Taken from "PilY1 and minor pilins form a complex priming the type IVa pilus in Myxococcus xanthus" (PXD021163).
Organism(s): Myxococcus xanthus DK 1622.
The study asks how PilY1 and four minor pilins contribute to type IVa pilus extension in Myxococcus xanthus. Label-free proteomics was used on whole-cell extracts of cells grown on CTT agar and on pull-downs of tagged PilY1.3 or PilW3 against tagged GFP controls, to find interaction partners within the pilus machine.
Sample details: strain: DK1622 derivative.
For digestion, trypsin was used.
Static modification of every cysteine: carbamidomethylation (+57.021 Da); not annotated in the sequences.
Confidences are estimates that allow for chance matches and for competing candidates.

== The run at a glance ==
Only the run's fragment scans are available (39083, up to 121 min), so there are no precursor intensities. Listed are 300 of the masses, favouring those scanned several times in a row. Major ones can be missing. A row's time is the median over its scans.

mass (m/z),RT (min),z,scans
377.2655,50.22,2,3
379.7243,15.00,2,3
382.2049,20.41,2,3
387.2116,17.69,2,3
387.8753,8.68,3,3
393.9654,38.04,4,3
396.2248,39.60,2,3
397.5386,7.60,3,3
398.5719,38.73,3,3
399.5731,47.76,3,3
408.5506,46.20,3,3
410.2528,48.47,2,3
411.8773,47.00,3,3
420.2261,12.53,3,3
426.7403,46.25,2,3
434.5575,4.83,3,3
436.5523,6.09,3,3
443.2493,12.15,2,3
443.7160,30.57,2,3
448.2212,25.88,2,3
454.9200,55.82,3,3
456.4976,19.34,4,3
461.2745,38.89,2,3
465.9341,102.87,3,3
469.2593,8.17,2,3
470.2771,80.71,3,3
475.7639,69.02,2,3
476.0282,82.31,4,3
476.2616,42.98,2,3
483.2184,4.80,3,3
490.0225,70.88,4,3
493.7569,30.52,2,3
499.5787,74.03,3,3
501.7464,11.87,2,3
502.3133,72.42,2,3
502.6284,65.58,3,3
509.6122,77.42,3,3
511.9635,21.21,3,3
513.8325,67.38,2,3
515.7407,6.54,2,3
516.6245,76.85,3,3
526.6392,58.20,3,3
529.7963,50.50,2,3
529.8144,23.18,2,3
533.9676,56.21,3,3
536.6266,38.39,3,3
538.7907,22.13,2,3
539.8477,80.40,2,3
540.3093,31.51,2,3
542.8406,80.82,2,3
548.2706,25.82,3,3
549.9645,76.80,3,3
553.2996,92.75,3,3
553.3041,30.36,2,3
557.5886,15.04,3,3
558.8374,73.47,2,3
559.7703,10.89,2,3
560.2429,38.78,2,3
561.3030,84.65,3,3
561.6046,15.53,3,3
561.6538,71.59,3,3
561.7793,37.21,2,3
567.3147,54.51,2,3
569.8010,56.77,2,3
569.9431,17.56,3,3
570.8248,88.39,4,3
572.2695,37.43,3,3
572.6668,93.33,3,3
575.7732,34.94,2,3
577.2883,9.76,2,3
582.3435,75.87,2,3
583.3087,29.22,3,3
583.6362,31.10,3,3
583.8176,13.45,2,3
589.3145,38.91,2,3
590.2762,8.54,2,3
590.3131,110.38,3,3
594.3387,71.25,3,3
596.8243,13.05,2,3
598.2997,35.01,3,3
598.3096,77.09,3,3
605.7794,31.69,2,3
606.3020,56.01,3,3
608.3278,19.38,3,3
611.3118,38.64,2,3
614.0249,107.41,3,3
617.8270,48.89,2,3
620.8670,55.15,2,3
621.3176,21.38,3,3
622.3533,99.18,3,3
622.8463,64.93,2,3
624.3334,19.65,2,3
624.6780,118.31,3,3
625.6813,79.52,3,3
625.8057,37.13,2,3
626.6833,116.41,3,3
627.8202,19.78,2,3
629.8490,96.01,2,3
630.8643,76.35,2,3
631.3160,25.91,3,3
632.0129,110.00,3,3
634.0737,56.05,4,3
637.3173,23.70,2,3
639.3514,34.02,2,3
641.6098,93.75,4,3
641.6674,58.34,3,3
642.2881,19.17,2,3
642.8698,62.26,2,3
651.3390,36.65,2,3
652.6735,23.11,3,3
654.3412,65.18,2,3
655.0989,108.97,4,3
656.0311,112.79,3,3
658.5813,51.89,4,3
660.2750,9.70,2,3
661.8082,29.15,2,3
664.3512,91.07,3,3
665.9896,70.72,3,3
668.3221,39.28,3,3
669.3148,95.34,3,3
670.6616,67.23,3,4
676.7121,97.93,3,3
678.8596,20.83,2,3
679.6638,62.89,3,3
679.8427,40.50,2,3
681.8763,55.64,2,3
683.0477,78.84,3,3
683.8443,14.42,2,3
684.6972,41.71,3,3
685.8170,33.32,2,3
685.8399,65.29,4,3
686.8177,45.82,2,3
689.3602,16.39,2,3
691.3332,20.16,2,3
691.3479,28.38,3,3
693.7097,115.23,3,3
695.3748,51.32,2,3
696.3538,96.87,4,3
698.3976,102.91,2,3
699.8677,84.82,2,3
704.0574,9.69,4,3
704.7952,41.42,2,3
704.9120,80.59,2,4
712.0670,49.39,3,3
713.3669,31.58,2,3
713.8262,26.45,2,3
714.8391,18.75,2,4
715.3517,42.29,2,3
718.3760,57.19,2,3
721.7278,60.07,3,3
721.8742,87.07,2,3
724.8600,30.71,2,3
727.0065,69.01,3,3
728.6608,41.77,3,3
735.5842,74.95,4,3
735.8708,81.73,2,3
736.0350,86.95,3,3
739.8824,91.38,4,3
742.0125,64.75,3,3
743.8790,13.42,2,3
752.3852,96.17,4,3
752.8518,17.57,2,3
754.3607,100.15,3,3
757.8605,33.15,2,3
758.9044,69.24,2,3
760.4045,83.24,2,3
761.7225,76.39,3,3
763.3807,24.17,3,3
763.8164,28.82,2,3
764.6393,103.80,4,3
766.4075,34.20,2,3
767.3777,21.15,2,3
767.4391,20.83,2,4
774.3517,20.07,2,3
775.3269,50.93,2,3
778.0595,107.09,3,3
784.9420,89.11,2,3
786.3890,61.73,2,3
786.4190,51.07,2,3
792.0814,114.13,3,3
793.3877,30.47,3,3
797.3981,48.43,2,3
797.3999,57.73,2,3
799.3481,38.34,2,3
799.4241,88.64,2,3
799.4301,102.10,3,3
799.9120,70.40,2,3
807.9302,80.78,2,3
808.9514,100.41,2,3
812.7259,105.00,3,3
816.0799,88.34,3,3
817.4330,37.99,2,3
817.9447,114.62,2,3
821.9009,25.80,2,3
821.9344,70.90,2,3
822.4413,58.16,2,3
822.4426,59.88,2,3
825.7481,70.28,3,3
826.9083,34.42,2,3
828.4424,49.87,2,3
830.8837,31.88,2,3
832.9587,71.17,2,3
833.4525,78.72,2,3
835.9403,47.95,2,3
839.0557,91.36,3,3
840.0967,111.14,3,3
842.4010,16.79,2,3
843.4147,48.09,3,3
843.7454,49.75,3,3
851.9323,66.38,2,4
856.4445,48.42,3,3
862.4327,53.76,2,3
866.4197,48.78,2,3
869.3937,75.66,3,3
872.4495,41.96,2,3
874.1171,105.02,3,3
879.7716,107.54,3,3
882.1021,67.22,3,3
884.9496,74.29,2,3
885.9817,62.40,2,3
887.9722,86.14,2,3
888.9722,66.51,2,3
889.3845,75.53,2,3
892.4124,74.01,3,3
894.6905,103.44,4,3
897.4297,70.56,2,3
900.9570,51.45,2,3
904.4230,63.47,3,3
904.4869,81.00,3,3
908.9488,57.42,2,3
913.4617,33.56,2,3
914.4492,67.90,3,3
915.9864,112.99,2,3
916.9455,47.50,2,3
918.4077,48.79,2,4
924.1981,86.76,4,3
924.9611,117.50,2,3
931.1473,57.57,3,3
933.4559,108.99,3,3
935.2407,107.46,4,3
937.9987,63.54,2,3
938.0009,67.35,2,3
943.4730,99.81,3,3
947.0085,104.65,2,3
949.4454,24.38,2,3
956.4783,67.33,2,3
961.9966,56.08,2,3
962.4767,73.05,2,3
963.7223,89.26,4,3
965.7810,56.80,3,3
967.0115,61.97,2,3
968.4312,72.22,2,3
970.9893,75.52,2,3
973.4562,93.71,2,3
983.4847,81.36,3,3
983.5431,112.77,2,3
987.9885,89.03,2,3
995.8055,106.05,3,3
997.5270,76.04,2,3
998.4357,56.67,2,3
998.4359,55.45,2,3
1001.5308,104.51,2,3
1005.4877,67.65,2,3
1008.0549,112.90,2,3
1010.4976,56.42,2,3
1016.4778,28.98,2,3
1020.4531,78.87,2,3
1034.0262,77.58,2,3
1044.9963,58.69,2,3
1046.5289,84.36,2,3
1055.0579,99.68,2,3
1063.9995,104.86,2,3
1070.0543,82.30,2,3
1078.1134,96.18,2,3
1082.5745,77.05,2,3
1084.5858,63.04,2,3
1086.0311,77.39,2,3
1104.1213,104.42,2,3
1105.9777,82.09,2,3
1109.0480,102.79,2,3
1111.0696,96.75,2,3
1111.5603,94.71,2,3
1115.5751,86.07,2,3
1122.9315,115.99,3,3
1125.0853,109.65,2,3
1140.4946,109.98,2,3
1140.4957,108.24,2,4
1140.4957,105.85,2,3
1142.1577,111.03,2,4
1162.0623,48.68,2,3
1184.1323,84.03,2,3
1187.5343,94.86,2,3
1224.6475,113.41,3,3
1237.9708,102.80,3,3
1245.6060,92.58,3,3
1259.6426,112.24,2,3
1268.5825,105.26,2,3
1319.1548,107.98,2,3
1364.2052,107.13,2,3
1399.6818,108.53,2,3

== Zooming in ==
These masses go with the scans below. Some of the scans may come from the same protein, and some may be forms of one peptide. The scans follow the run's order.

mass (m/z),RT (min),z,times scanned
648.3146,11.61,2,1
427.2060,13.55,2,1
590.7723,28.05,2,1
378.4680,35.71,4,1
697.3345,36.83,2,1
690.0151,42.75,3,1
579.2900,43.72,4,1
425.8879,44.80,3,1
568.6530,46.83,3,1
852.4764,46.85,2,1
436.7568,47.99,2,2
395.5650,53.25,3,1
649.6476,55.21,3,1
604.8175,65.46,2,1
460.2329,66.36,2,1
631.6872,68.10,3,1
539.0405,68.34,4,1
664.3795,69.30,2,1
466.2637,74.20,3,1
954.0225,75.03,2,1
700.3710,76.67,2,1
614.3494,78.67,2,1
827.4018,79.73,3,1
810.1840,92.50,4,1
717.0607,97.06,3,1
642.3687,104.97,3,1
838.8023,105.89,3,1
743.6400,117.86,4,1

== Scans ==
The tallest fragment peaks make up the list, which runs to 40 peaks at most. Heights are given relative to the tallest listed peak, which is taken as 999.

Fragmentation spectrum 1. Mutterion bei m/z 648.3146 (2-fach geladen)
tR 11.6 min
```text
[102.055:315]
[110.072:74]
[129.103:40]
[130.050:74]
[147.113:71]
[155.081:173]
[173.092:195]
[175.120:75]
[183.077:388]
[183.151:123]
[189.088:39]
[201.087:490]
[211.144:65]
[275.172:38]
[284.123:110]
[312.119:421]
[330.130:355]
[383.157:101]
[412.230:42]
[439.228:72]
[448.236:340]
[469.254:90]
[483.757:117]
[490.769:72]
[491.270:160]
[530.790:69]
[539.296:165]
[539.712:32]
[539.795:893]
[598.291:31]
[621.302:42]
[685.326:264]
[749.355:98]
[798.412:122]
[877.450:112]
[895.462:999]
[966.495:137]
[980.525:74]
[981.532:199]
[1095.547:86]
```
Fragment matches:
147.11 → y1 +K
275.17 → y3 +GA
412.23 → y4 +H
469.25 → y5 +G
598.29 → y6 +E
685.33 → y7 +S
798.41 → y8 +L
895.46 → y9 +P
448.24 → y9^2+
966.50 → y10 +A
483.76 → y10^2+
1095.55 → y11 +E
201.09 → b2 +EA
330.13 → b3 +E
129.10 → y1-H2O
877.45 → y9-H2O
439.23 → y9-H2O^2+
183.08 → b2-H2O
312.12 → b3-H2O
383.16 → b4-H2O
102.06 → a1
173.09 → a2
183.15 → internal PL-CO
211.14 → internal PL
621.30 → internal PLSEGH
110.07 → immonium H
Assignment: EAEAPLSEGHGAK [0.99]
From: Response regulator/GGDEF domain protein (MXAN_5340, Q1D1I3)

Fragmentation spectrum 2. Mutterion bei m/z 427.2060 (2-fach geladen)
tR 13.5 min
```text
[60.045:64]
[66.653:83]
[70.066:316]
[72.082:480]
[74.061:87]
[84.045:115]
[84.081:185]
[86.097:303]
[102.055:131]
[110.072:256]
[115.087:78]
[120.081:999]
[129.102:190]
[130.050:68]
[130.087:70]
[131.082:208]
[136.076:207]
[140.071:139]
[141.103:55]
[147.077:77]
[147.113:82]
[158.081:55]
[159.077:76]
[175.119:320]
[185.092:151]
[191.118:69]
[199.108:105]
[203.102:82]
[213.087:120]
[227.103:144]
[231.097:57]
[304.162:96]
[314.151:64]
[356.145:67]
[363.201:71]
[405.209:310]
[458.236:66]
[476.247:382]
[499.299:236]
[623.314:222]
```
Fragment matches:
175.12 → y1 +R
304.16 → y2 +E
405.21 → y3 +T
476.25 → y4 +A
623.31 → y5 +F
231.10 → b2 +ET
458.24 → y4-H2O
213.09 → b2-H2O
102.06 → a1
203.10 → a2
74.06 → immonium T
84.05 → immonium E-H2O
120.08 → immonium F
Assignment: ETFATER [0.99]
From: Non-ribosomal peptide synthase (MXAN_4414, Q1D438)

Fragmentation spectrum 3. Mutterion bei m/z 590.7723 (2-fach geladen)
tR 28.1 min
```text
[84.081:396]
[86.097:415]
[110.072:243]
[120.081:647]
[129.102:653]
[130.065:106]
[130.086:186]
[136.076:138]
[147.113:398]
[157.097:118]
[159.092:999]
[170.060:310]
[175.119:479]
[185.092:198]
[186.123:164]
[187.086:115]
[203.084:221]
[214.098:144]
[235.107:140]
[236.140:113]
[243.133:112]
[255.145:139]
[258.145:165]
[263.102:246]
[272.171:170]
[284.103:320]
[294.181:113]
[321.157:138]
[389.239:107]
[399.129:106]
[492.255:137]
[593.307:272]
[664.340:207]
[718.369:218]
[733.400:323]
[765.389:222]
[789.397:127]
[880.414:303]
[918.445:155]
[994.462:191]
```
Fragment matches:
175.12 → y1 +R
272.17 → y2 +P
492.26 → y4 +GY
593.31 → y5 +T
664.34 → y6 +A
765.39 → y7 +T
880.41 → y8 +D
994.46 → y9 +N
255.15 → y2-NH3
284.10 → b2-NH3
399.13 → b3-NH3
136.08 → immonium Y
159.09 → immonium W
Assignment: WNDTATGYPR [0.99]
From: Non-ribosomal peptide synthase (MXAN_4414, Q1D438)

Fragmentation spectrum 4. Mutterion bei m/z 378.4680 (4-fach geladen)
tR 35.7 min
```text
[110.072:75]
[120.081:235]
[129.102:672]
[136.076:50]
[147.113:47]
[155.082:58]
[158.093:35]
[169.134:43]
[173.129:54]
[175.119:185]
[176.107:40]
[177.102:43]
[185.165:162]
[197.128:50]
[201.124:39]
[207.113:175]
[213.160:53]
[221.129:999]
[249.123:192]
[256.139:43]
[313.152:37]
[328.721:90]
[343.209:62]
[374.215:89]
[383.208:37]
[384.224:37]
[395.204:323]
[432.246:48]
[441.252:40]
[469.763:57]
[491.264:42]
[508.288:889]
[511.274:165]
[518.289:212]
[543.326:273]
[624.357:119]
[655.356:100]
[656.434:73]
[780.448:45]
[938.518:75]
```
Fragment matches:
175.12 → y1 +R
374.22 → y3 +QA
511.27 → y4 +H
256.14 → y4^2+
624.36 → y5 +L
780.45 → y7 +GV
441.25 → y8^2+ +T
938.52 → y9 +G
469.76 → y9^2+
518.29 → y10^2+ +P
201.12 → b2 +IS
158.09 → y1-NH3
432.25 → y8-H2O^2+
173.13 → a2
313.15 → internal PGTG
384.22 → internal KPGT
110.07 → immonium H
120.08 → immonium F
Assignment: ISFKPGTGVLHQAR [0.99]
From: Chromosome segregation protein SMC (MXAN_5580, Q1D0V4)

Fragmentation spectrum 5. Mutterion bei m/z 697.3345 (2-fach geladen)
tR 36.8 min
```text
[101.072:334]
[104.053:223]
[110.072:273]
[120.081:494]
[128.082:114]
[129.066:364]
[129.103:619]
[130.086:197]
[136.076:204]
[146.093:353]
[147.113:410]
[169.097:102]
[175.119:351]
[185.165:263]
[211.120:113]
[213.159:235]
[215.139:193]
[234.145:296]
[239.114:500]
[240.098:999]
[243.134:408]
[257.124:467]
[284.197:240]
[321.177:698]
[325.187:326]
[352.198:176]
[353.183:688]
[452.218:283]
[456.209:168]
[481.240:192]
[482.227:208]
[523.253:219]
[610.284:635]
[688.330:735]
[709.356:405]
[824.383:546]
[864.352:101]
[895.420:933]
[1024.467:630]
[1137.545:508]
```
Fragment matches:
147.11 → y1 +K
234.15 → y2 +S
321.18 → y3 +S
452.22 → y4 +M
523.25 → y5 +A
610.28 → y6 +S
709.36 → y7 +V
824.38 → y8 +D
895.42 → y9 +A
1024.47 → y10 +E
1137.55 → y11 +L
257.12 → b2 +QQ
129.10 → y1-H2O
130.09 → y1-NH3
239.11 → b2-H2O
240.10 → b2-NH3
352.20 → b3-H2O
353.18 → b3-NH3
481.24 → b4-H2O
482.23 → b4-NH3
101.07 → a1
688.33 → precursor-H2O^2+
215.14 → internal LE-CO
243.13 → internal LE
104.05 → immonium M
Assignment: QQLEADVSAMSSK [0.99]
From: Chromosome segregation protein SMC (MXAN_5580, Q1D0V4)

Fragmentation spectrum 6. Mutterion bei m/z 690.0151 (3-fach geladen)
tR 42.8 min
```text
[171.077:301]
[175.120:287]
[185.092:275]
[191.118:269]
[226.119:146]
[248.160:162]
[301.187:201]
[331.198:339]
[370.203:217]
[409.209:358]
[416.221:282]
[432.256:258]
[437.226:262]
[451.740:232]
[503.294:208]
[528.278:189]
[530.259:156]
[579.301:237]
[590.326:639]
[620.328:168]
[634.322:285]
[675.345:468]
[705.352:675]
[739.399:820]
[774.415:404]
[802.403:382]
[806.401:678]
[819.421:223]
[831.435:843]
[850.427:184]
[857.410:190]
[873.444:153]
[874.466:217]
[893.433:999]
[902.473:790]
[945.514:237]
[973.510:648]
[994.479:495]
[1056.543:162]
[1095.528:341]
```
Fragment matches:
175.12 → y1 +R
432.26 → y4 +SVA
503.29 → y5 +A
590.33 → y6 +S
705.35 → y7 +D
806.40 → y8 +T
893.43 → y9 +S
994.48 → y10 +T
1095.53 → y11 +T
528.28 → b4
675.35 → b5 +F
774.42 → b6 +V
831.44 → b7 +G
416.22 → b7^2+
902.47 → b8 +A
451.74 → b8^2+
973.51 → b9 +A
191.12 → b3-H2O^2+
1056.54 → b10-H2O
579.30 → b11-H2O^2+
945.51 → a9
Assignment: RIEEFVGAATTSTDSASVAR [0.99]
From: Endoribonuclease YbeY (ybeY, Q1D375)

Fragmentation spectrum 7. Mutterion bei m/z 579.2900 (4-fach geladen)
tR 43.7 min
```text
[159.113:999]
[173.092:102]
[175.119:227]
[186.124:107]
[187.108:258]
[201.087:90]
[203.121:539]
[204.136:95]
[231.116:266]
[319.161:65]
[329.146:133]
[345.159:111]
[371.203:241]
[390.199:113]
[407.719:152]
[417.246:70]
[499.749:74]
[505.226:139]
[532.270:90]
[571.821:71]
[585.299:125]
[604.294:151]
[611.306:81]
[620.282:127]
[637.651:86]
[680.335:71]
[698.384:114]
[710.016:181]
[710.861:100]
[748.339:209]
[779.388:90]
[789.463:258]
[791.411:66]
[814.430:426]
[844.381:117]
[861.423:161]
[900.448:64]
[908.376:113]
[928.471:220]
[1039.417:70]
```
Fragment matches:
175.12 → y1 +R
620.28 → y5
748.34 → y6 +Q
861.42 → y7 +L
499.75 → y8^2+ +H
710.86 → y12^2+
779.39 → y13^2+ +H
900.45 → y15^2+ +IE
710.02 → y18^3+ +AEQ
187.11 → b2 +SV
611.31 → b6-NH3
159.11 → a2
329.15 → internal AEQ
Assignment: SVAEQIEHHAITHLQCTPSR [0.90]
From: Non-ribosomal peptide synthase (MXAN_4414, Q1D438)

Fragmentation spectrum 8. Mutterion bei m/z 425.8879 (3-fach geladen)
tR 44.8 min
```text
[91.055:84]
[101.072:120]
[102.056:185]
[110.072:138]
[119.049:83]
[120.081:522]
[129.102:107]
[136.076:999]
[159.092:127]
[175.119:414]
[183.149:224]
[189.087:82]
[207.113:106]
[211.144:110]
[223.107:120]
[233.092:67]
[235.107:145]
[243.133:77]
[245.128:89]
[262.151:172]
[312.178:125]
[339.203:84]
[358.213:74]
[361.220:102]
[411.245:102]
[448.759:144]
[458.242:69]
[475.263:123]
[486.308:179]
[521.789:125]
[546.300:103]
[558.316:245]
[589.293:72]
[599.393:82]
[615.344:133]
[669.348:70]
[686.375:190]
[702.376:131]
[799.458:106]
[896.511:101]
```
Fragment matches:
175.12 → y1 +R
312.18 → y2 +H
411.25 → y3 +V
558.32 → y4 +F
686.38 → y5 +Q
799.46 → y6 +L
896.51 → y7 +P
448.76 → y7^2+
669.35 → y5-NH3
233.09 → b2-H2O
223.11 → a2
183.15 → internal PL-CO
211.14 → internal PL
339.20 → internal PLQ
101.07 → immonium Q
102.06 → immonium E
110.07 → immonium H
120.08 → immonium F
136.08 → immonium Y
Assignment: YSEPLQFVHR [0.99]
From: Non-ribosomal peptide synthase (MXAN_4414, Q1D438)
Likely also present: KPFLLEANVSR (3+, m/z 425.25): y2 262.15, y3 361.22, y4 475.26, b4 486.31, y5 546.30, b5 599.39

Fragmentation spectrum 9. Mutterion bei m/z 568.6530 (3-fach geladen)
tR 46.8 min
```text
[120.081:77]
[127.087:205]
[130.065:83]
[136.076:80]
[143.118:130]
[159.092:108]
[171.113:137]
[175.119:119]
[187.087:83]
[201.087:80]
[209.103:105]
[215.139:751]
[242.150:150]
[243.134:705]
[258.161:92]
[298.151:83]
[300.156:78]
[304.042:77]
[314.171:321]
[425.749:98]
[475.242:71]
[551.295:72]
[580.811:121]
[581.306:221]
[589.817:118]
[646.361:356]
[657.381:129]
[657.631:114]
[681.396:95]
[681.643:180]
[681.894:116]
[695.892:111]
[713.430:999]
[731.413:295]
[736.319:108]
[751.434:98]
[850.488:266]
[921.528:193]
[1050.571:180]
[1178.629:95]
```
Fragment matches:
175.12 → y1 +R
713.43 → y7
850.49 → y8 +H
425.75 → y8^2+
921.53 → y9 +A
1050.57 → y10 +E
1178.63 → y11 +Q
589.82 → y11^2+
646.36 → y12^2+ +L
695.89 → y13^2+ +V
731.41 → y14^2+ +A
243.13 → b2 +LE
314.17 → b3 +A
580.81 → y11-H2O^2+
581.31 → y11-NH3^2+
215.14 → a2
143.12 → internal AV-CO
171.11 → internal AV
201.09 → internal EA
209.10 → internal AH
242.15 → internal LQ
300.16 → internal EAV
Assignment: LEAVLQEAHPAAVVTR [0.99]
From: Non-ribosomal peptide synthase (MXAN_4414, Q1D438)

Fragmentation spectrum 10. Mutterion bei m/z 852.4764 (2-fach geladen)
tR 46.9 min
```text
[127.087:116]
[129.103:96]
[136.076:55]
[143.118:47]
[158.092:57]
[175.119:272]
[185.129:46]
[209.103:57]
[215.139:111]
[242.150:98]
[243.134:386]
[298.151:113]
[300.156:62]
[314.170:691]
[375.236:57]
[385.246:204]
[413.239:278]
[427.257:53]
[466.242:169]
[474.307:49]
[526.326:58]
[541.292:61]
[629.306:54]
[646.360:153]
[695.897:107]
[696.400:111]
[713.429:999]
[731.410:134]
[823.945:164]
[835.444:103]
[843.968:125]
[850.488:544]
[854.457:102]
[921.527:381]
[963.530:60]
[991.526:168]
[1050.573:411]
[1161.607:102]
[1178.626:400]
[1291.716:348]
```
The same neutral mass as scan 9, at another charge and at about the same time. Recurring here: that scan's y7, y8, y9, y10, y11, y12^2+, y13^2+ and y14^2+.
Fragment matches:
175.12 → y1 +R
375.24 → y3 +VT
474.31 → y4 +V
713.43 → y7 +PAA
850.49 → y8 +H
921.53 → y9 +A
1050.57 → y10 +E
1178.63 → y11 +Q
1291.72 → y12 +L
646.36 → y12^2+
695.90 → y13^2+ +V
731.41 → y14^2+ +A
243.13 → b2 +LE
314.17 → b3 +A
413.24 → b4 +V
526.33 → b5 +L
854.46 → b8 +QEA
991.53 → b9 +H
158.09 → y1-NH3
696.40 → y7-NH3
1161.61 → y11-NH3
215.14 → a2
385.25 → a4
963.53 → a9
843.97 → precursor-NH3^2+
209.10 → internal AH
242.15 → internal LQ
300.16 → internal EAV
Assignment: LEAVLQEAHPAAVVTR [0.99]
From: Non-ribosomal peptide synthase (MXAN_4414, Q1D438)

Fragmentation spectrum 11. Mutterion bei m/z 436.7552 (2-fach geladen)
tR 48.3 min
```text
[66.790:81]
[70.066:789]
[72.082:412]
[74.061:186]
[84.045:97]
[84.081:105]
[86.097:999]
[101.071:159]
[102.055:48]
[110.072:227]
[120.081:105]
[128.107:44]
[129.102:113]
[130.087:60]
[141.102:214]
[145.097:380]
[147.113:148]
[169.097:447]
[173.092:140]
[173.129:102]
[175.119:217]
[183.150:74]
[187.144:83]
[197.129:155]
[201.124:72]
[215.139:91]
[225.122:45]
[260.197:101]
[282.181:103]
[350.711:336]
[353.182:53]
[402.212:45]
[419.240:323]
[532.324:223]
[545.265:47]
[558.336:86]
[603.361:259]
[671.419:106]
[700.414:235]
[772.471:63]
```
Fragment matches:
175.12 → y1 +R
419.24 → y3 +PF
532.32 → y4 +L
603.36 → y5 +A
700.41 → y6 +P
350.71 → y6^2+
173.09 → b2 +TA
402.21 → y3-NH3
74.06 → a1
145.10 → a2
141.10 → internal AP-CO
169.10 → internal AP
282.18 → internal PAL
70.07 → immonium P
86.10 → immonium L/I
120.08 → immonium F
Assignment: TAPALPFR [0.99]
From: Non-ribosomal peptide synthase (MXAN_4414, Q1D438)

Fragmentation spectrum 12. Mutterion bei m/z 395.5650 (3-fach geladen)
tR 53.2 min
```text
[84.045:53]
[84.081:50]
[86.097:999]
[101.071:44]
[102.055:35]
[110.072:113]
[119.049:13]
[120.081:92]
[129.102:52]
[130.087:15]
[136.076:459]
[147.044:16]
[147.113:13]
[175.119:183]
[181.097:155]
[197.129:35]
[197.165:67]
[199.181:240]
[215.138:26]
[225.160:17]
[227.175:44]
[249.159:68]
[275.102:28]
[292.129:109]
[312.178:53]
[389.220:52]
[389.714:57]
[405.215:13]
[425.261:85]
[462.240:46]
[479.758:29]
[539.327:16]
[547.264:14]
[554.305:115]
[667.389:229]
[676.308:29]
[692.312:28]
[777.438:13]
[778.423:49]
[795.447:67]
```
Fragment matches:
175.12 → y1 +R
312.18 → y2 +H
425.26 → y3 +L
554.31 → y4 +E
667.39 → y5 +L
795.45 → y6 +Q
479.76 → y7^2+ +Y
227.18 → b2 +LL
777.44 → y6-H2O
778.42 → y6-NH3
389.22 → y6-H2O^2+
389.71 → y6-NH3^2+
199.18 → a2
292.13 → internal YQ
405.22 → internal LYQ
84.05 → immonium E-H2O
86.10 → immonium L/I
101.07 → immonium Q
102.06 → immonium E
110.07 → immonium H
136.08 → immonium Y
Assignment: LLYQLELHR [0.99]
From: Chromosome segregation protein SMC (MXAN_5580, Q1D0V4)

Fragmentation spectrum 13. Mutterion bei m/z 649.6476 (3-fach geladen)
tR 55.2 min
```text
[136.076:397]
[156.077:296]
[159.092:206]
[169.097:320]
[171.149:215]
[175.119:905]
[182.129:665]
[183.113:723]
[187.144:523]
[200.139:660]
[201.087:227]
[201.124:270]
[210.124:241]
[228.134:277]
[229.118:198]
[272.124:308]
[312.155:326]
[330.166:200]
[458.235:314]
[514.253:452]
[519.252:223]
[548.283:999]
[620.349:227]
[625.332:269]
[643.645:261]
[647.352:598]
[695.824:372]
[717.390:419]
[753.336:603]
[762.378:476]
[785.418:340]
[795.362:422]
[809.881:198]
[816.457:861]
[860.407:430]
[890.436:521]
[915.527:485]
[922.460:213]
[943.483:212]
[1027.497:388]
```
Fragment matches:
175.12 → y1 +R
548.28 → y4 +PFE
647.35 → y5 +V
762.38 → y6 +D
890.44 → y7 +Q
1027.50 → y8 +H
514.25 → y8^2+
695.82 → y11^2+ +AYE
753.34 → y12^2+ +D
809.88 → y13^2+ +L
860.41 → y14^2+ +T
228.13 → b2 +QV
210.12 → b2-H2O
312.16 → b3-NH3
200.14 → a2
643.65 → precursor-H2O^3+
183.11 → internal VT-H2O
201.12 → internal VT
229.12 → internal LD
330.17 → internal TLD
136.08 → immonium Y
Assignment: QVTLDAYEHQDVPFER [0.99]
From: Non-ribosomal peptide synthase (MXAN_4414, Q1D438)
Likely also present: EAALVVSEGGVLR (2+, m/z 650.37): b2 201.09, b3 272.12, y7 717.39, y8 816.46, y9 915.53

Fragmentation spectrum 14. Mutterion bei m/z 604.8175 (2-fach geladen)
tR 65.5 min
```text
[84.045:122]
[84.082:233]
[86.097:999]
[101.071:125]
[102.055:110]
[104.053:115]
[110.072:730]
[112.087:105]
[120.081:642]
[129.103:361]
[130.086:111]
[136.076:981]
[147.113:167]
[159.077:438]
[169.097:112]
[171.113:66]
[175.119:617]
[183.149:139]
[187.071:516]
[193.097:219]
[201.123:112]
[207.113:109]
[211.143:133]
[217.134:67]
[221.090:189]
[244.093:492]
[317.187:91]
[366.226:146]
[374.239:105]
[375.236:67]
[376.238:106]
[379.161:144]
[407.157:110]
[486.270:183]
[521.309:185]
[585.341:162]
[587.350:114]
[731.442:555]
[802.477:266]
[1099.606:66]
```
Fragment matches:
147.11 → y1 +K
374.24 → y3 +QV
521.31 → y4 +F
731.44 → y6 +PL
366.23 → y6^2+
802.48 → y7 +A
187.07 → b2 +DA
244.09 → b3 +G
407.16 → b4 +Y
129.10 → y1-H2O
130.09 → y1-NH3
159.08 → a2
379.16 → a4
169.10 → internal AP
183.15 → internal PL-CO
193.10 → internal GY-CO
211.14 → internal PL
221.09 → internal GY
486.27 → internal PLFQ
585.34 → internal PLFQV
84.05 → immonium Q-NH3
84.08 → immonium K-NH3
86.10 → immonium L/I
101.07 → immonium Q
120.08 → immonium F
136.08 → immonium Y
Assignment: DAGYAPLFQVK [0.99]
From: Non-ribosomal peptide synthase (MXAN_4414, Q1D438)

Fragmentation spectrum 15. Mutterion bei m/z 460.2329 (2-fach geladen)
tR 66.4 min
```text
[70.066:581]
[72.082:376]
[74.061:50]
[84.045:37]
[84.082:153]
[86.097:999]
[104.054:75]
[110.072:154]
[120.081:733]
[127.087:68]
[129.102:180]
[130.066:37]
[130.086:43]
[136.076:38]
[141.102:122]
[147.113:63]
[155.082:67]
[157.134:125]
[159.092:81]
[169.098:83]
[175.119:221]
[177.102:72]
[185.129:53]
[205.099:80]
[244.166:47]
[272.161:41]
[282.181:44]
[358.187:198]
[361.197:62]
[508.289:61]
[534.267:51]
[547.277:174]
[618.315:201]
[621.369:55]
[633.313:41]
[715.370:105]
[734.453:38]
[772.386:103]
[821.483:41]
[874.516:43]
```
Fragment matches:
175.12 → y1 +R
361.20 → y2 +W
547.28 → y3 +W
618.32 → y4 +A
715.37 → y5 +P
358.19 → y5^2+
772.39 → y6 +G
205.10 → b2 +FG
177.10 → a2
127.09 → internal GP-CO
141.10 → internal PA-CO
155.08 → internal GP
169.10 → internal PA
70.07 → immonium P
120.08 → immonium F
159.09 → immonium W
Assignment: FGPAWWR [0.99]
From: Chromosome segregation protein SMC (MXAN_5580, Q1D0V4)

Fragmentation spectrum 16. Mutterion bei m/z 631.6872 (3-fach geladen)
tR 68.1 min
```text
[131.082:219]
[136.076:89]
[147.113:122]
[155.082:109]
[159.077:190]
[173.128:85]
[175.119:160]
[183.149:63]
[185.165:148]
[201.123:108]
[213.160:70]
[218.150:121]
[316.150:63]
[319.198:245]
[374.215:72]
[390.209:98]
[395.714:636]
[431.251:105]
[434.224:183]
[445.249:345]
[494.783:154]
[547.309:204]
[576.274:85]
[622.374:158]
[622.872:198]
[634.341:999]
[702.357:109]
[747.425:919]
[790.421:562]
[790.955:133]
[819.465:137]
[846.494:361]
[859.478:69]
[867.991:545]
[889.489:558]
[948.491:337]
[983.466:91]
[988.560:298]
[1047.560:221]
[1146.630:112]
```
Fragment matches:
147.11 → y1 +K
218.15 → y2 +A
319.20 → y3 +T
434.22 → y4 +D
547.31 → y5 +L
634.34 → y6 +S
747.43 → y7 +I
374.22 → y7^2+
846.49 → y8 +V
790.96 → y15^2+
819.47 → y16^2+ +G
867.99 → y17^2+ +P
159.08 → b2 +GT
948.49 → b10
1047.56 → b11 +V
1146.63 → b12 +V
201.12 → y2-NH3
859.48 → y17-NH3^2+
131.08 → a2
155.08 → internal PG
185.17 → internal VI-CO
213.16 → internal VI
316.15 → internal SLD
Assignment: GTPGPRPLGDVVISLDTAK [0.99]
From: Endoribonuclease YbeY (ybeY, Q1D375)

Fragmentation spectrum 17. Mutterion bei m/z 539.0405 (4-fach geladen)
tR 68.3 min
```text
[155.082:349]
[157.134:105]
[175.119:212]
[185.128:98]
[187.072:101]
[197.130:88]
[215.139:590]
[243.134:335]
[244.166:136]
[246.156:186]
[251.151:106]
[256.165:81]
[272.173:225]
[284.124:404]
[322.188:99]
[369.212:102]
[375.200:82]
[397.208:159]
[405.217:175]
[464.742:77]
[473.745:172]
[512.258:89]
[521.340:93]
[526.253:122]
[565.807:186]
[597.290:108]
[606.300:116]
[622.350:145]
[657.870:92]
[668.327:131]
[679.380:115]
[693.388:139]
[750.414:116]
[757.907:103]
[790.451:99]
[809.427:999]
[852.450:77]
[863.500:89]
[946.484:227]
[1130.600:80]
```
Fragment matches:
175.12 → y1 +R
246.16 → y2 +A
375.20 → y3 +E
512.26 → y4 +H
809.43 → y7 +PTV
405.22 → y7^2+
946.48 → y8 +H
473.75 → y8^2+
1130.60 → y10 +AL
565.81 → y10^2+
622.35 → y11^2+ +L
657.87 → y12^2+ +A
693.39 → y13^2+ +A
757.91 → y14^2+ +E
243.13 → b2 +IE
397.21 → b4 +PG
526.25 → b5 +E
464.74 → y8-H2O^2+
215.14 → a2
369.21 → a4
155.08 → internal PG
157.13 → internal AL-CO
185.13 → internal AL
187.07 → internal GE
251.15 → internal LH
256.17 → internal AAL
284.12 → internal EPG
322.19 → internal ALH
597.29 → internal PGEIEA
Assignment: IEPGEIEAALALHPTVHEAR [0.99]
From: Non-ribosomal peptide synthase (MXAN_4414, Q1D438)

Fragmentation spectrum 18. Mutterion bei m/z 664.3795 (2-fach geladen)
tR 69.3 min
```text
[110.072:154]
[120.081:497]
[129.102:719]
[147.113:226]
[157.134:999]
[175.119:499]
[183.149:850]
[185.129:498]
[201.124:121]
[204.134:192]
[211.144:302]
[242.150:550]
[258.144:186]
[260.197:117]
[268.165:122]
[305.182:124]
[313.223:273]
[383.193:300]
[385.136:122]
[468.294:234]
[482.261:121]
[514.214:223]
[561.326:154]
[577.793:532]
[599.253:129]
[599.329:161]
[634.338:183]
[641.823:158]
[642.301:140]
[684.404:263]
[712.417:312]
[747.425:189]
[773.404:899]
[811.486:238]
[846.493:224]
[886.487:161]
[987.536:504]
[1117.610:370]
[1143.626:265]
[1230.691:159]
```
Compared with scan 16, the neutral mass is about 565.30 Da lighter. Shared peaks include scan 16's y1, y6, y7 and y8. Shifted by that mass: scan 16's b10 to 383.19 (b4 here), b11 to 482.26 (b5 here).
Fragment matches:
147.11 → y1 +K
634.34 → y6
747.43 → y7 +I
846.49 → y8 +V
1117.61 → y11 +GDV
1230.69 → y12 +L
211.14 → b2 +PL
268.17 → b3 +G
383.19 → b4 +D
482.26 → b5 +V
129.10 → y1-H2O
201.12 → y2-NH3
183.15 → a2
Assignment: PLGDVVISLDTAK [0.99]
From: Endoribonuclease YbeY (ybeY, Q1D375)

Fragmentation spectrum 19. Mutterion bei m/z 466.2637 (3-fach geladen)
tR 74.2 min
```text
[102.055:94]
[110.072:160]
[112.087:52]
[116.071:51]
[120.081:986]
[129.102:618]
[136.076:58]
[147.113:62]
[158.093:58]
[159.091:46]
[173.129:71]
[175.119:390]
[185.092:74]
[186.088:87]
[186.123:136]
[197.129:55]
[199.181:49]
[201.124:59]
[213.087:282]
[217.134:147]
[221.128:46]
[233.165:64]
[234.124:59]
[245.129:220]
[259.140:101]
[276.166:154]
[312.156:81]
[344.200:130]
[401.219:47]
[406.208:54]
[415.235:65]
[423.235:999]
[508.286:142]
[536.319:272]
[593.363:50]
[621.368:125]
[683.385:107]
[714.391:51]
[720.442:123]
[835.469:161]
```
Fragment matches:
175.12 → y1 +R
276.17 → y2 +T
423.24 → y3 +F
536.32 → y4 +I
683.39 → y5 +F
186.12 → b2 +GK
714.39 → b7
158.09 → y1-NH3
259.14 → y2-NH3
406.21 → y3-NH3
186.09 → internal AN
217.13 → internal PF-CO
245.13 → internal PF
344.20 → internal PFV
415.24 → internal PFVA
112.09 → immonium R-NH3
120.08 → immonium F
Assignment: GKPFVANFIFTR [0.99]
From: SCO1/SenC family protein (MXAN_7388, Q1CVS8)

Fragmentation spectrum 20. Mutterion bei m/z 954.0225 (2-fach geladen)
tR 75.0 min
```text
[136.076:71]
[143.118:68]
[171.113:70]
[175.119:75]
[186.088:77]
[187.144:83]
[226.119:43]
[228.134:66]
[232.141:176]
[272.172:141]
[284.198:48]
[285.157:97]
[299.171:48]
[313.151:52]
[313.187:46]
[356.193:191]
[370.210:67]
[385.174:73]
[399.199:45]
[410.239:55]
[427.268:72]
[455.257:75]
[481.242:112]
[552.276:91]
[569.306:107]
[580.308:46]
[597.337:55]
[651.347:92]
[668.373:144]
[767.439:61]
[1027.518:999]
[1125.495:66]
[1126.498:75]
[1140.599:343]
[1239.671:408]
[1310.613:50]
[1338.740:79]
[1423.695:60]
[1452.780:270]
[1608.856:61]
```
Fragment matches:
175.12 → y1 +R
232.14 → y2 +G
1027.52 → y10
1140.60 → y11 +I
1239.67 → y12 +V
1338.74 → y13 +V
1452.78 → y14 +N
171.11 → b2 +AV
299.17 → b3 +Q
356.19 → b4 +G
455.26 → b5 +V
569.31 → b6 +N
668.37 → b7 +V
767.44 → b8 +V
552.28 → b6-NH3
651.35 → b7-NH3
143.12 → a2
427.27 → a5
186.09 → internal QG
228.13 → internal VQ
284.20 → internal VLA
285.16 → internal VQG
313.19 → internal VNV
370.21 → internal GVNV
399.20 → internal QGVN
Assignment: AVQGVNVVIPGEVLANDGR [0.99]
From: Ig-like domain-containing protein (MXAN_5752, Q1D0D4)

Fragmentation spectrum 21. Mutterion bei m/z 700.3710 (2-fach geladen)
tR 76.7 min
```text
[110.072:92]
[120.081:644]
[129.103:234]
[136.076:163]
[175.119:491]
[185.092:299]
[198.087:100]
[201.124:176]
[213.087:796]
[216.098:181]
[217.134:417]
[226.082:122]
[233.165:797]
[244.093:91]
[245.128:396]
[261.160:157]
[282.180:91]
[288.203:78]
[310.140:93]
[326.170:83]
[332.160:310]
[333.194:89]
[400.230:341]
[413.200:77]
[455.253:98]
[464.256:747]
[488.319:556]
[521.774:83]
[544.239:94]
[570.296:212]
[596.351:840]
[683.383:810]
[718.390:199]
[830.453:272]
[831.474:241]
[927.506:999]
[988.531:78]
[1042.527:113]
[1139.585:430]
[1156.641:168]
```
Fragment matches:
175.12 → y1 +R
400.23 → y4 +PGA
596.35 → y6 +PV
683.38 → y7 +S
830.45 → y8 +F
927.51 → y9 +P
464.26 → y9^2+
1042.53 → y10 +D
521.77 → y10^2+
1139.59 → y11 +P
261.16 → b2 +FI
570.30 → b5 +PDP
333.19 → y7-H2O^2+
455.25 → y9-H2O^2+
233.17 → a2
185.09 → internal SP
213.09 → internal PD
217.13 → internal PF-CO
245.13 → internal PF
310.14 → internal PDP
326.17 → internal IPD
332.16 → internal PFS
544.24 → internal PDPFS
120.08 → immonium F
Assignment: FIPDPFSPVPGAR [0.99]
From: Non-ribosomal peptide synthase (MXAN_4414, Q1D438)

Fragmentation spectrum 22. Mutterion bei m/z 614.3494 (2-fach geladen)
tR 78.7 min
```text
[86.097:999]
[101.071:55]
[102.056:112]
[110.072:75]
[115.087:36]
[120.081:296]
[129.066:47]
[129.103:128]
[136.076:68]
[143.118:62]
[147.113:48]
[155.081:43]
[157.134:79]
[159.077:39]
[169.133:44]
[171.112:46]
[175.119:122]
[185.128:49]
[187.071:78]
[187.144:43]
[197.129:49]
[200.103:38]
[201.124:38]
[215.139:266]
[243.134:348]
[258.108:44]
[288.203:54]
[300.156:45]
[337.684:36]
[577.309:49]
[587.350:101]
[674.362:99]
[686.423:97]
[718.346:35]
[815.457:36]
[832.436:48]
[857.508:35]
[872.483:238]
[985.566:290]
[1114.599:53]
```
Fragment matches:
175.12 → y1 +R
288.20 → y2 +L
587.35 → y5 +EAV
686.42 → y6 +V
815.46 → y7 +E
872.48 → y8 +G
985.57 → y9 +L
1114.60 → y10 +E
243.13 → b2 +IE
215.14 → a2
143.12 → internal LG-CO
159.08 → internal GE-CO
171.11 → internal LG
187.07 → internal GE
300.16 → internal ELG
86.10 → immonium L/I
102.06 → immonium E
Assignment: IELGEVEAVLR [0.99]
From: Non-ribosomal peptide synthase (MXAN_4414, Q1D438)

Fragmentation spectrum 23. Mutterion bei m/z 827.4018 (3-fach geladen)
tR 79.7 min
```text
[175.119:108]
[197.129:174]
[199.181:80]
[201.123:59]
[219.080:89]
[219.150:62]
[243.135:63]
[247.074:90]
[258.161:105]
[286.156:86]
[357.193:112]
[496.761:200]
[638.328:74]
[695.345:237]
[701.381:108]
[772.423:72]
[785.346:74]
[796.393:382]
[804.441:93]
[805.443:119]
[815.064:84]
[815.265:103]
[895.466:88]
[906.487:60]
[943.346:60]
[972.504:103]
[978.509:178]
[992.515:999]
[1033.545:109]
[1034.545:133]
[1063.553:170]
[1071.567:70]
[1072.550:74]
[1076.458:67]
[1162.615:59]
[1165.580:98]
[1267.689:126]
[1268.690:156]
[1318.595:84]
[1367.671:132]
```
Fragment matches:
175.12 → y1 +R
638.33 → y6
695.35 → y7 +G
796.39 → y8 +T
895.47 → y9 +V
992.52 → y10 +P
496.76 → y10^2+
1063.55 → y11 +A
1162.62 → y12 +V
247.07 → b2 +DM
1076.46 → b11
1318.60 → b13 +LE
785.35 → b8-H2O
219.08 → a2
197.13 → internal PV
201.12 → internal TV
243.14 → internal LE
Assignment: DMTGPTTVASDLEVAPVTGGSATFR [0.90]
From: Esterase (MXAN_6056, Q1CZI2)

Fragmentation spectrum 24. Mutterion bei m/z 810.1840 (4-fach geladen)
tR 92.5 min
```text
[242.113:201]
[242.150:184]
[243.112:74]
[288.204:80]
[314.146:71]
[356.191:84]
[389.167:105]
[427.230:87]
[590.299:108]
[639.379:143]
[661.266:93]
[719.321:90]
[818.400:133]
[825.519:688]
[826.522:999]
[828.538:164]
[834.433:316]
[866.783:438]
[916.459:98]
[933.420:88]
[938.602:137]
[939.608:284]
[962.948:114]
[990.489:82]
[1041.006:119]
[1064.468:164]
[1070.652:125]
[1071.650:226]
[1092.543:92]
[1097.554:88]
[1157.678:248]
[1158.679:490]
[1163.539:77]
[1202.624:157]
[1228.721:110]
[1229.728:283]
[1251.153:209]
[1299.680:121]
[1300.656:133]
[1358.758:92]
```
Fragment matches:
590.30 → y6
719.32 → y7 +E
818.40 → y8 +V
933.42 → y9 +D
1064.47 → y10 +M
1163.54 → y11 +V
990.49 → y18^2+
1041.01 → y19^2+ +T
1097.55 → y20^2+ +L
1202.62 → y22^2+ +PL
1251.15 → y23^2+ +P
834.43 → y23^3+
1299.68 → y24^2+ +P
866.78 → y24^3+
639.38 → b6
314.15 → internal QNA
356.19 → internal LQN
427.23 → internal LQNA
Assignment: LVLQNAPPPLLTLQSLHTHVMDVEGGETAR with an M+1 precursor [0.90]
From: Non-ribosomal peptide synthase (MXAN_4414, Q1D438)

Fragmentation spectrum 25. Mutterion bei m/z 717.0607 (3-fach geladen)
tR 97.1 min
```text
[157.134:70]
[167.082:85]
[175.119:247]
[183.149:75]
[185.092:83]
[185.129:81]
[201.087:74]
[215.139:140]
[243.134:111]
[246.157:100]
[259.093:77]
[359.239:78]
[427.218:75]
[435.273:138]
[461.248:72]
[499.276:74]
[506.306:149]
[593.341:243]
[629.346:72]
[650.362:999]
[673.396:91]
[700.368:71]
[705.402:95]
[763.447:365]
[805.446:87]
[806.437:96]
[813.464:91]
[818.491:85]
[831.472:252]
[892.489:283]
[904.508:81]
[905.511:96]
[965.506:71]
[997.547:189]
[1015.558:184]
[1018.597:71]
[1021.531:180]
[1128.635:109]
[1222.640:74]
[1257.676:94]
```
Fragment matches:
175.12 → y1 +R
246.16 → y2 +A
359.24 → y3 +I
506.31 → y4 +F
593.34 → y5 +S
650.36 → y6 +G
763.45 → y7 +L
892.49 → y8 +E
1021.53 → y9 +E
185.13 → b2 +LA
435.27 → b4 +IH
831.47 → b8
1015.56 → b10 +PS
1128.64 → b11 +L
1257.68 → b12 +E
629.35 → b12^2+
813.46 → b8-H2O
997.55 → b10-H2O
499.28 → b10-H2O^2+
157.13 → a2
167.08 → internal PS-H2O
185.09 → internal PS
215.14 → internal LE-CO
243.13 → internal LE
259.09 → internal EE
427.22 → internal PSLE
Assignment: LAIHPPTTPSLEELGSFIAR [0.99]
From: Non-ribosomal peptide synthase (MXAN_4414, Q1D438)

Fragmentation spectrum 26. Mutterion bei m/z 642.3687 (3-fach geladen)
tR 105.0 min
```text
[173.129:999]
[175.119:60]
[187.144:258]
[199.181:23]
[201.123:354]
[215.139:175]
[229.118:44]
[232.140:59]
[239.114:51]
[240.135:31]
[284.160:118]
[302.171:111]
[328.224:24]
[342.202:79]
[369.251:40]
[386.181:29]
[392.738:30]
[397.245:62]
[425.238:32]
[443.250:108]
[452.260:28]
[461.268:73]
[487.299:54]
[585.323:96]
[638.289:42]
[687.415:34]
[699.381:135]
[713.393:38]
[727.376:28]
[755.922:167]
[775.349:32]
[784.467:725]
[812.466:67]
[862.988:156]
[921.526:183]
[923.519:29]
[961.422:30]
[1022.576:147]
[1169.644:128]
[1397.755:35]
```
Fragment matches:
175.12 → y1 +R
487.30 → y5
687.42 → y7 +TV
784.47 → y8 +P
392.74 → y8^2+
921.53 → y9 +H
461.27 → y9^2+
1022.58 → y10 +T
1169.64 → y11 +F
585.32 → y11^2+
1397.76 → y13 +DI
699.38 → y13^2+
755.92 → y14^2+ +L
812.47 → y15^2+ +L
862.99 → y16^2+ +T
201.12 → b2 +TV
302.17 → b3 +T
452.26 → y9-H2O^2+
284.16 → b3-H2O
397.25 → b4-H2O
173.13 → a2
187.14 → internal TL-CO
215.14 → internal TL
229.12 → internal LD
239.11 → internal TH
328.22 → internal TLL
342.20 → internal LLD
386.18 → internal FTH
443.25 → internal TLLD
Assignment: TVTLLDIFTHPTVGALAR [0.99]
From: Non-ribosomal peptide synthase (MXAN_4414, Q1D438)

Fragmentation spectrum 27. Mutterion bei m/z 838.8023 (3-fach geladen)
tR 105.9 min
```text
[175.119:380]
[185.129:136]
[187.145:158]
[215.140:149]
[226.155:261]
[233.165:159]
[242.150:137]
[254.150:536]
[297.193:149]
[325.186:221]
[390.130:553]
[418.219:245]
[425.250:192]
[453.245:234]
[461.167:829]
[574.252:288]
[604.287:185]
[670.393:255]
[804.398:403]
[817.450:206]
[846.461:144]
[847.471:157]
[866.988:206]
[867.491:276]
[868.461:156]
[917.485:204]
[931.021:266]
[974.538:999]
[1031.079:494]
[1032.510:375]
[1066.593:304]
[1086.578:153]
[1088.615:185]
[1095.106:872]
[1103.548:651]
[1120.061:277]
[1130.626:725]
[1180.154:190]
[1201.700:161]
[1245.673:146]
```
Fragment matches:
175.12 → y1 +R
817.45 → y15^2+
866.99 → y16^2+ +V
931.02 → y17^2+ +Q
974.54 → y18^2+ +S
1031.08 → y19^2+ +L
1066.59 → y20^2+ +A
1095.11 → y21^2+ +G
1130.63 → y22^2+ +A
1180.15 → y23^2+ +V
254.15 → b3 +GPV
325.19 → b4 +A
453.25 → b6 +GA
1086.58 → y21-NH3^2+
226.16 → a3
297.19 → a4
425.25 → a6
185.13 → internal AL
242.15 → internal GAL
867.49 → y16^2+ 13C
Assignment: GPVAGALSQVSFGSLLKEAGEALRR with an M+1 precursor [0.90]
From: Response regulator/GGDEF domain protein (MXAN_5340, Q1D1I3)

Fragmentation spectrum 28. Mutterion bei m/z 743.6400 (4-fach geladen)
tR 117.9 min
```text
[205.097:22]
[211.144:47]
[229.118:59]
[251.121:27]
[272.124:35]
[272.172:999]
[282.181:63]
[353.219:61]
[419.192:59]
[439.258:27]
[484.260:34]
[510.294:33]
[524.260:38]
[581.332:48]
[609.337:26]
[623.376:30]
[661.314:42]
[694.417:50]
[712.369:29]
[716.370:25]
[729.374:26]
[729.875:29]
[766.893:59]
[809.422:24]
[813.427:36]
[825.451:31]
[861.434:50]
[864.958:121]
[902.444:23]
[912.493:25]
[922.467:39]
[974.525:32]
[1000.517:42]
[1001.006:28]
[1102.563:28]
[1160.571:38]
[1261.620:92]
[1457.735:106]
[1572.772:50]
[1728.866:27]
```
Fragment matches:
272.17 → y2 +PR
524.26 → y4 +HD
661.31 → y5 +H
861.43 → y7 +SL
974.53 → y8 +L
1102.56 → y9 +Q
716.37 → y12^2+ +SEL
766.89 → y13^2+ +T
864.96 → y15^2+ +PV
922.47 → y16^2+ +D
1000.52 → y18^2+ +GV
229.12 → b2 +LD
439.26 → b4 +LP
623.38 → b6 +LA
694.42 → b7 +A
825.45 → b8 +M
205.10 → internal FG
211.14 → internal LP
272.12 → internal GVD
282.18 → internal PLA
353.22 → internal PLAA
419.19 → internal FGVD
484.26 → internal PLAAM
Assignment: LDLPLAAMFGVDPVTSELQLSLHHDPR [0.99]
From: Non-ribosomal peptide synthase (MXAN_4414, Q1D438)

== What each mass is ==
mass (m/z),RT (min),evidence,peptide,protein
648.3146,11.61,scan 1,EAEAPLSEGHGAK,Response regulator/GGDEF domain protein (Q1D1I3)
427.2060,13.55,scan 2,ETFATER,Non-ribosomal peptide synthase (Q1D438)
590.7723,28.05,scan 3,WNDTATGYPR,Non-ribosomal peptide synthase (Q1D438)
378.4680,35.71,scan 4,ISFKPGTGVLHQAR,Chromosome segregation protein SMC (Q1D0V4)
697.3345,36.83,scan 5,QQLEADVSAMSSK,Chromosome segregation protein SMC (Q1D0V4)
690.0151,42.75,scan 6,RIEEFVGAATTSTDSASVAR,ybeY
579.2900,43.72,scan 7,SVAEQIEHHAITHLQCTPSR,Non-ribosomal peptide synthase (Q1D438)
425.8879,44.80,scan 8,YSEPLQFVHR,Non-ribosomal peptide synthase (Q1D438)
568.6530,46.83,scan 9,LEAVLQEAHPAAVVTR,Non-ribosomal peptide synthase (Q1D438)
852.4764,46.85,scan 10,LEAVLQEAHPAAVVTR,Non-ribosomal peptide synthase (Q1D438)
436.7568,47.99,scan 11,TAPALPFR,Non-ribosomal peptide synthase (Q1D438)
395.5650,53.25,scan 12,LLYQLELHR,Chromosome segregation protein SMC (Q1D0V4)
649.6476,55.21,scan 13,QVTLDAYEHQDVPFER,Non-ribosomal peptide synthase (Q1D438)
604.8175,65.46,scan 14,DAGYAPLFQVK,Non-ribosomal peptide synthase (Q1D438)
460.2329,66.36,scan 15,FGPAWWR,Chromosome segregation protein SMC (Q1D0V4)
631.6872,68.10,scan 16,GTPGPRPLGDVVISLDTAK,ybeY
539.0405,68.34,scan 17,IEPGEIEAALALHPTVHEAR,Non-ribosomal peptide synthase (Q1D438)
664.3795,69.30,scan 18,PLGDVVISLDTAK,ybeY
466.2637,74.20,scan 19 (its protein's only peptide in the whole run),GKPFVANFIFTR,SCO1/SenC family protein (Q1CVS8) (rests on one peptide)
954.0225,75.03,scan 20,AVQGVNVVIPGEVLANDGR,Ig-like domain-containing protein (Q1D0D4)
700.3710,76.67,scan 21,FIPDPFSPVPGAR,Non-ribosomal peptide synthase (Q1D438)
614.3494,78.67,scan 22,IELGEVEAVLR,Non-ribosomal peptide synthase (Q1D438)
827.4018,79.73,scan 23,DMTGPTTVASDLEVAPVTGGSATFR,Esterase (Q1CZI2)
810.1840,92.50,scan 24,LVLQNAPPPLLTLQSLHTHVMDVEGGETAR with an M+1 precursor,Non-ribosomal peptide synthase (Q1D438)
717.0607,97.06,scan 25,LAIHPPTTPSLEELGSFIAR,Non-ribosomal peptide synthase (Q1D438)
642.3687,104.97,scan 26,TVTLLDIFTHPTVGALAR,Non-ribosomal peptide synthase (Q1D438)
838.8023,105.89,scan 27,GPVAGALSQVSFGSLLKEAGEALRR with an M+1 precursor,Response regulator/GGDEF domain protein (Q1D1I3)
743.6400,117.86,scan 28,LDLPLAAMFGVDPVTSELQLSLHHDPR,Non-ribosomal peptide synthase (Q1D438)

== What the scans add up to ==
- Scans 1 and 27: 2 peptides of Response regulator/GGDEF domain protein (MXAN_5340, Q1D1I3). These scans cover residues 206-218 and 503-527 of its 546 residues.
- Scans 2, 3, 7, 8, 9, 10, 11, 13, 14, 17, 21, 22, 24, 25, 26 and 28: 15 peptides of Non-ribosomal peptide synthase (MXAN_4414, Q1D438). These scans cover residues 2075-2090, 2100-2140, 2209-2218, 2431-2450, 2583-2595, 2628-2647, 2897-2906, 3000-3007, 3143-3149, 3205-3231, 3378-3393, 3509-3528, 3692-3702 and 3851-3868 of its 3906 residues.
- Scans 4, 5, 12 and 15: 4 peptides of Chromosome segregation protein SMC (MXAN_5580, Q1D0V4). These scans cover residues 50-62, 335-348, 428-436 and 497-503 of its 596 residues.
- Scans 6, 16 and 18: 3 peptides of Endoribonuclease YbeY (ybeY, Q1D375). These scans cover residues 25-44 and 206-224 of its 294 residues.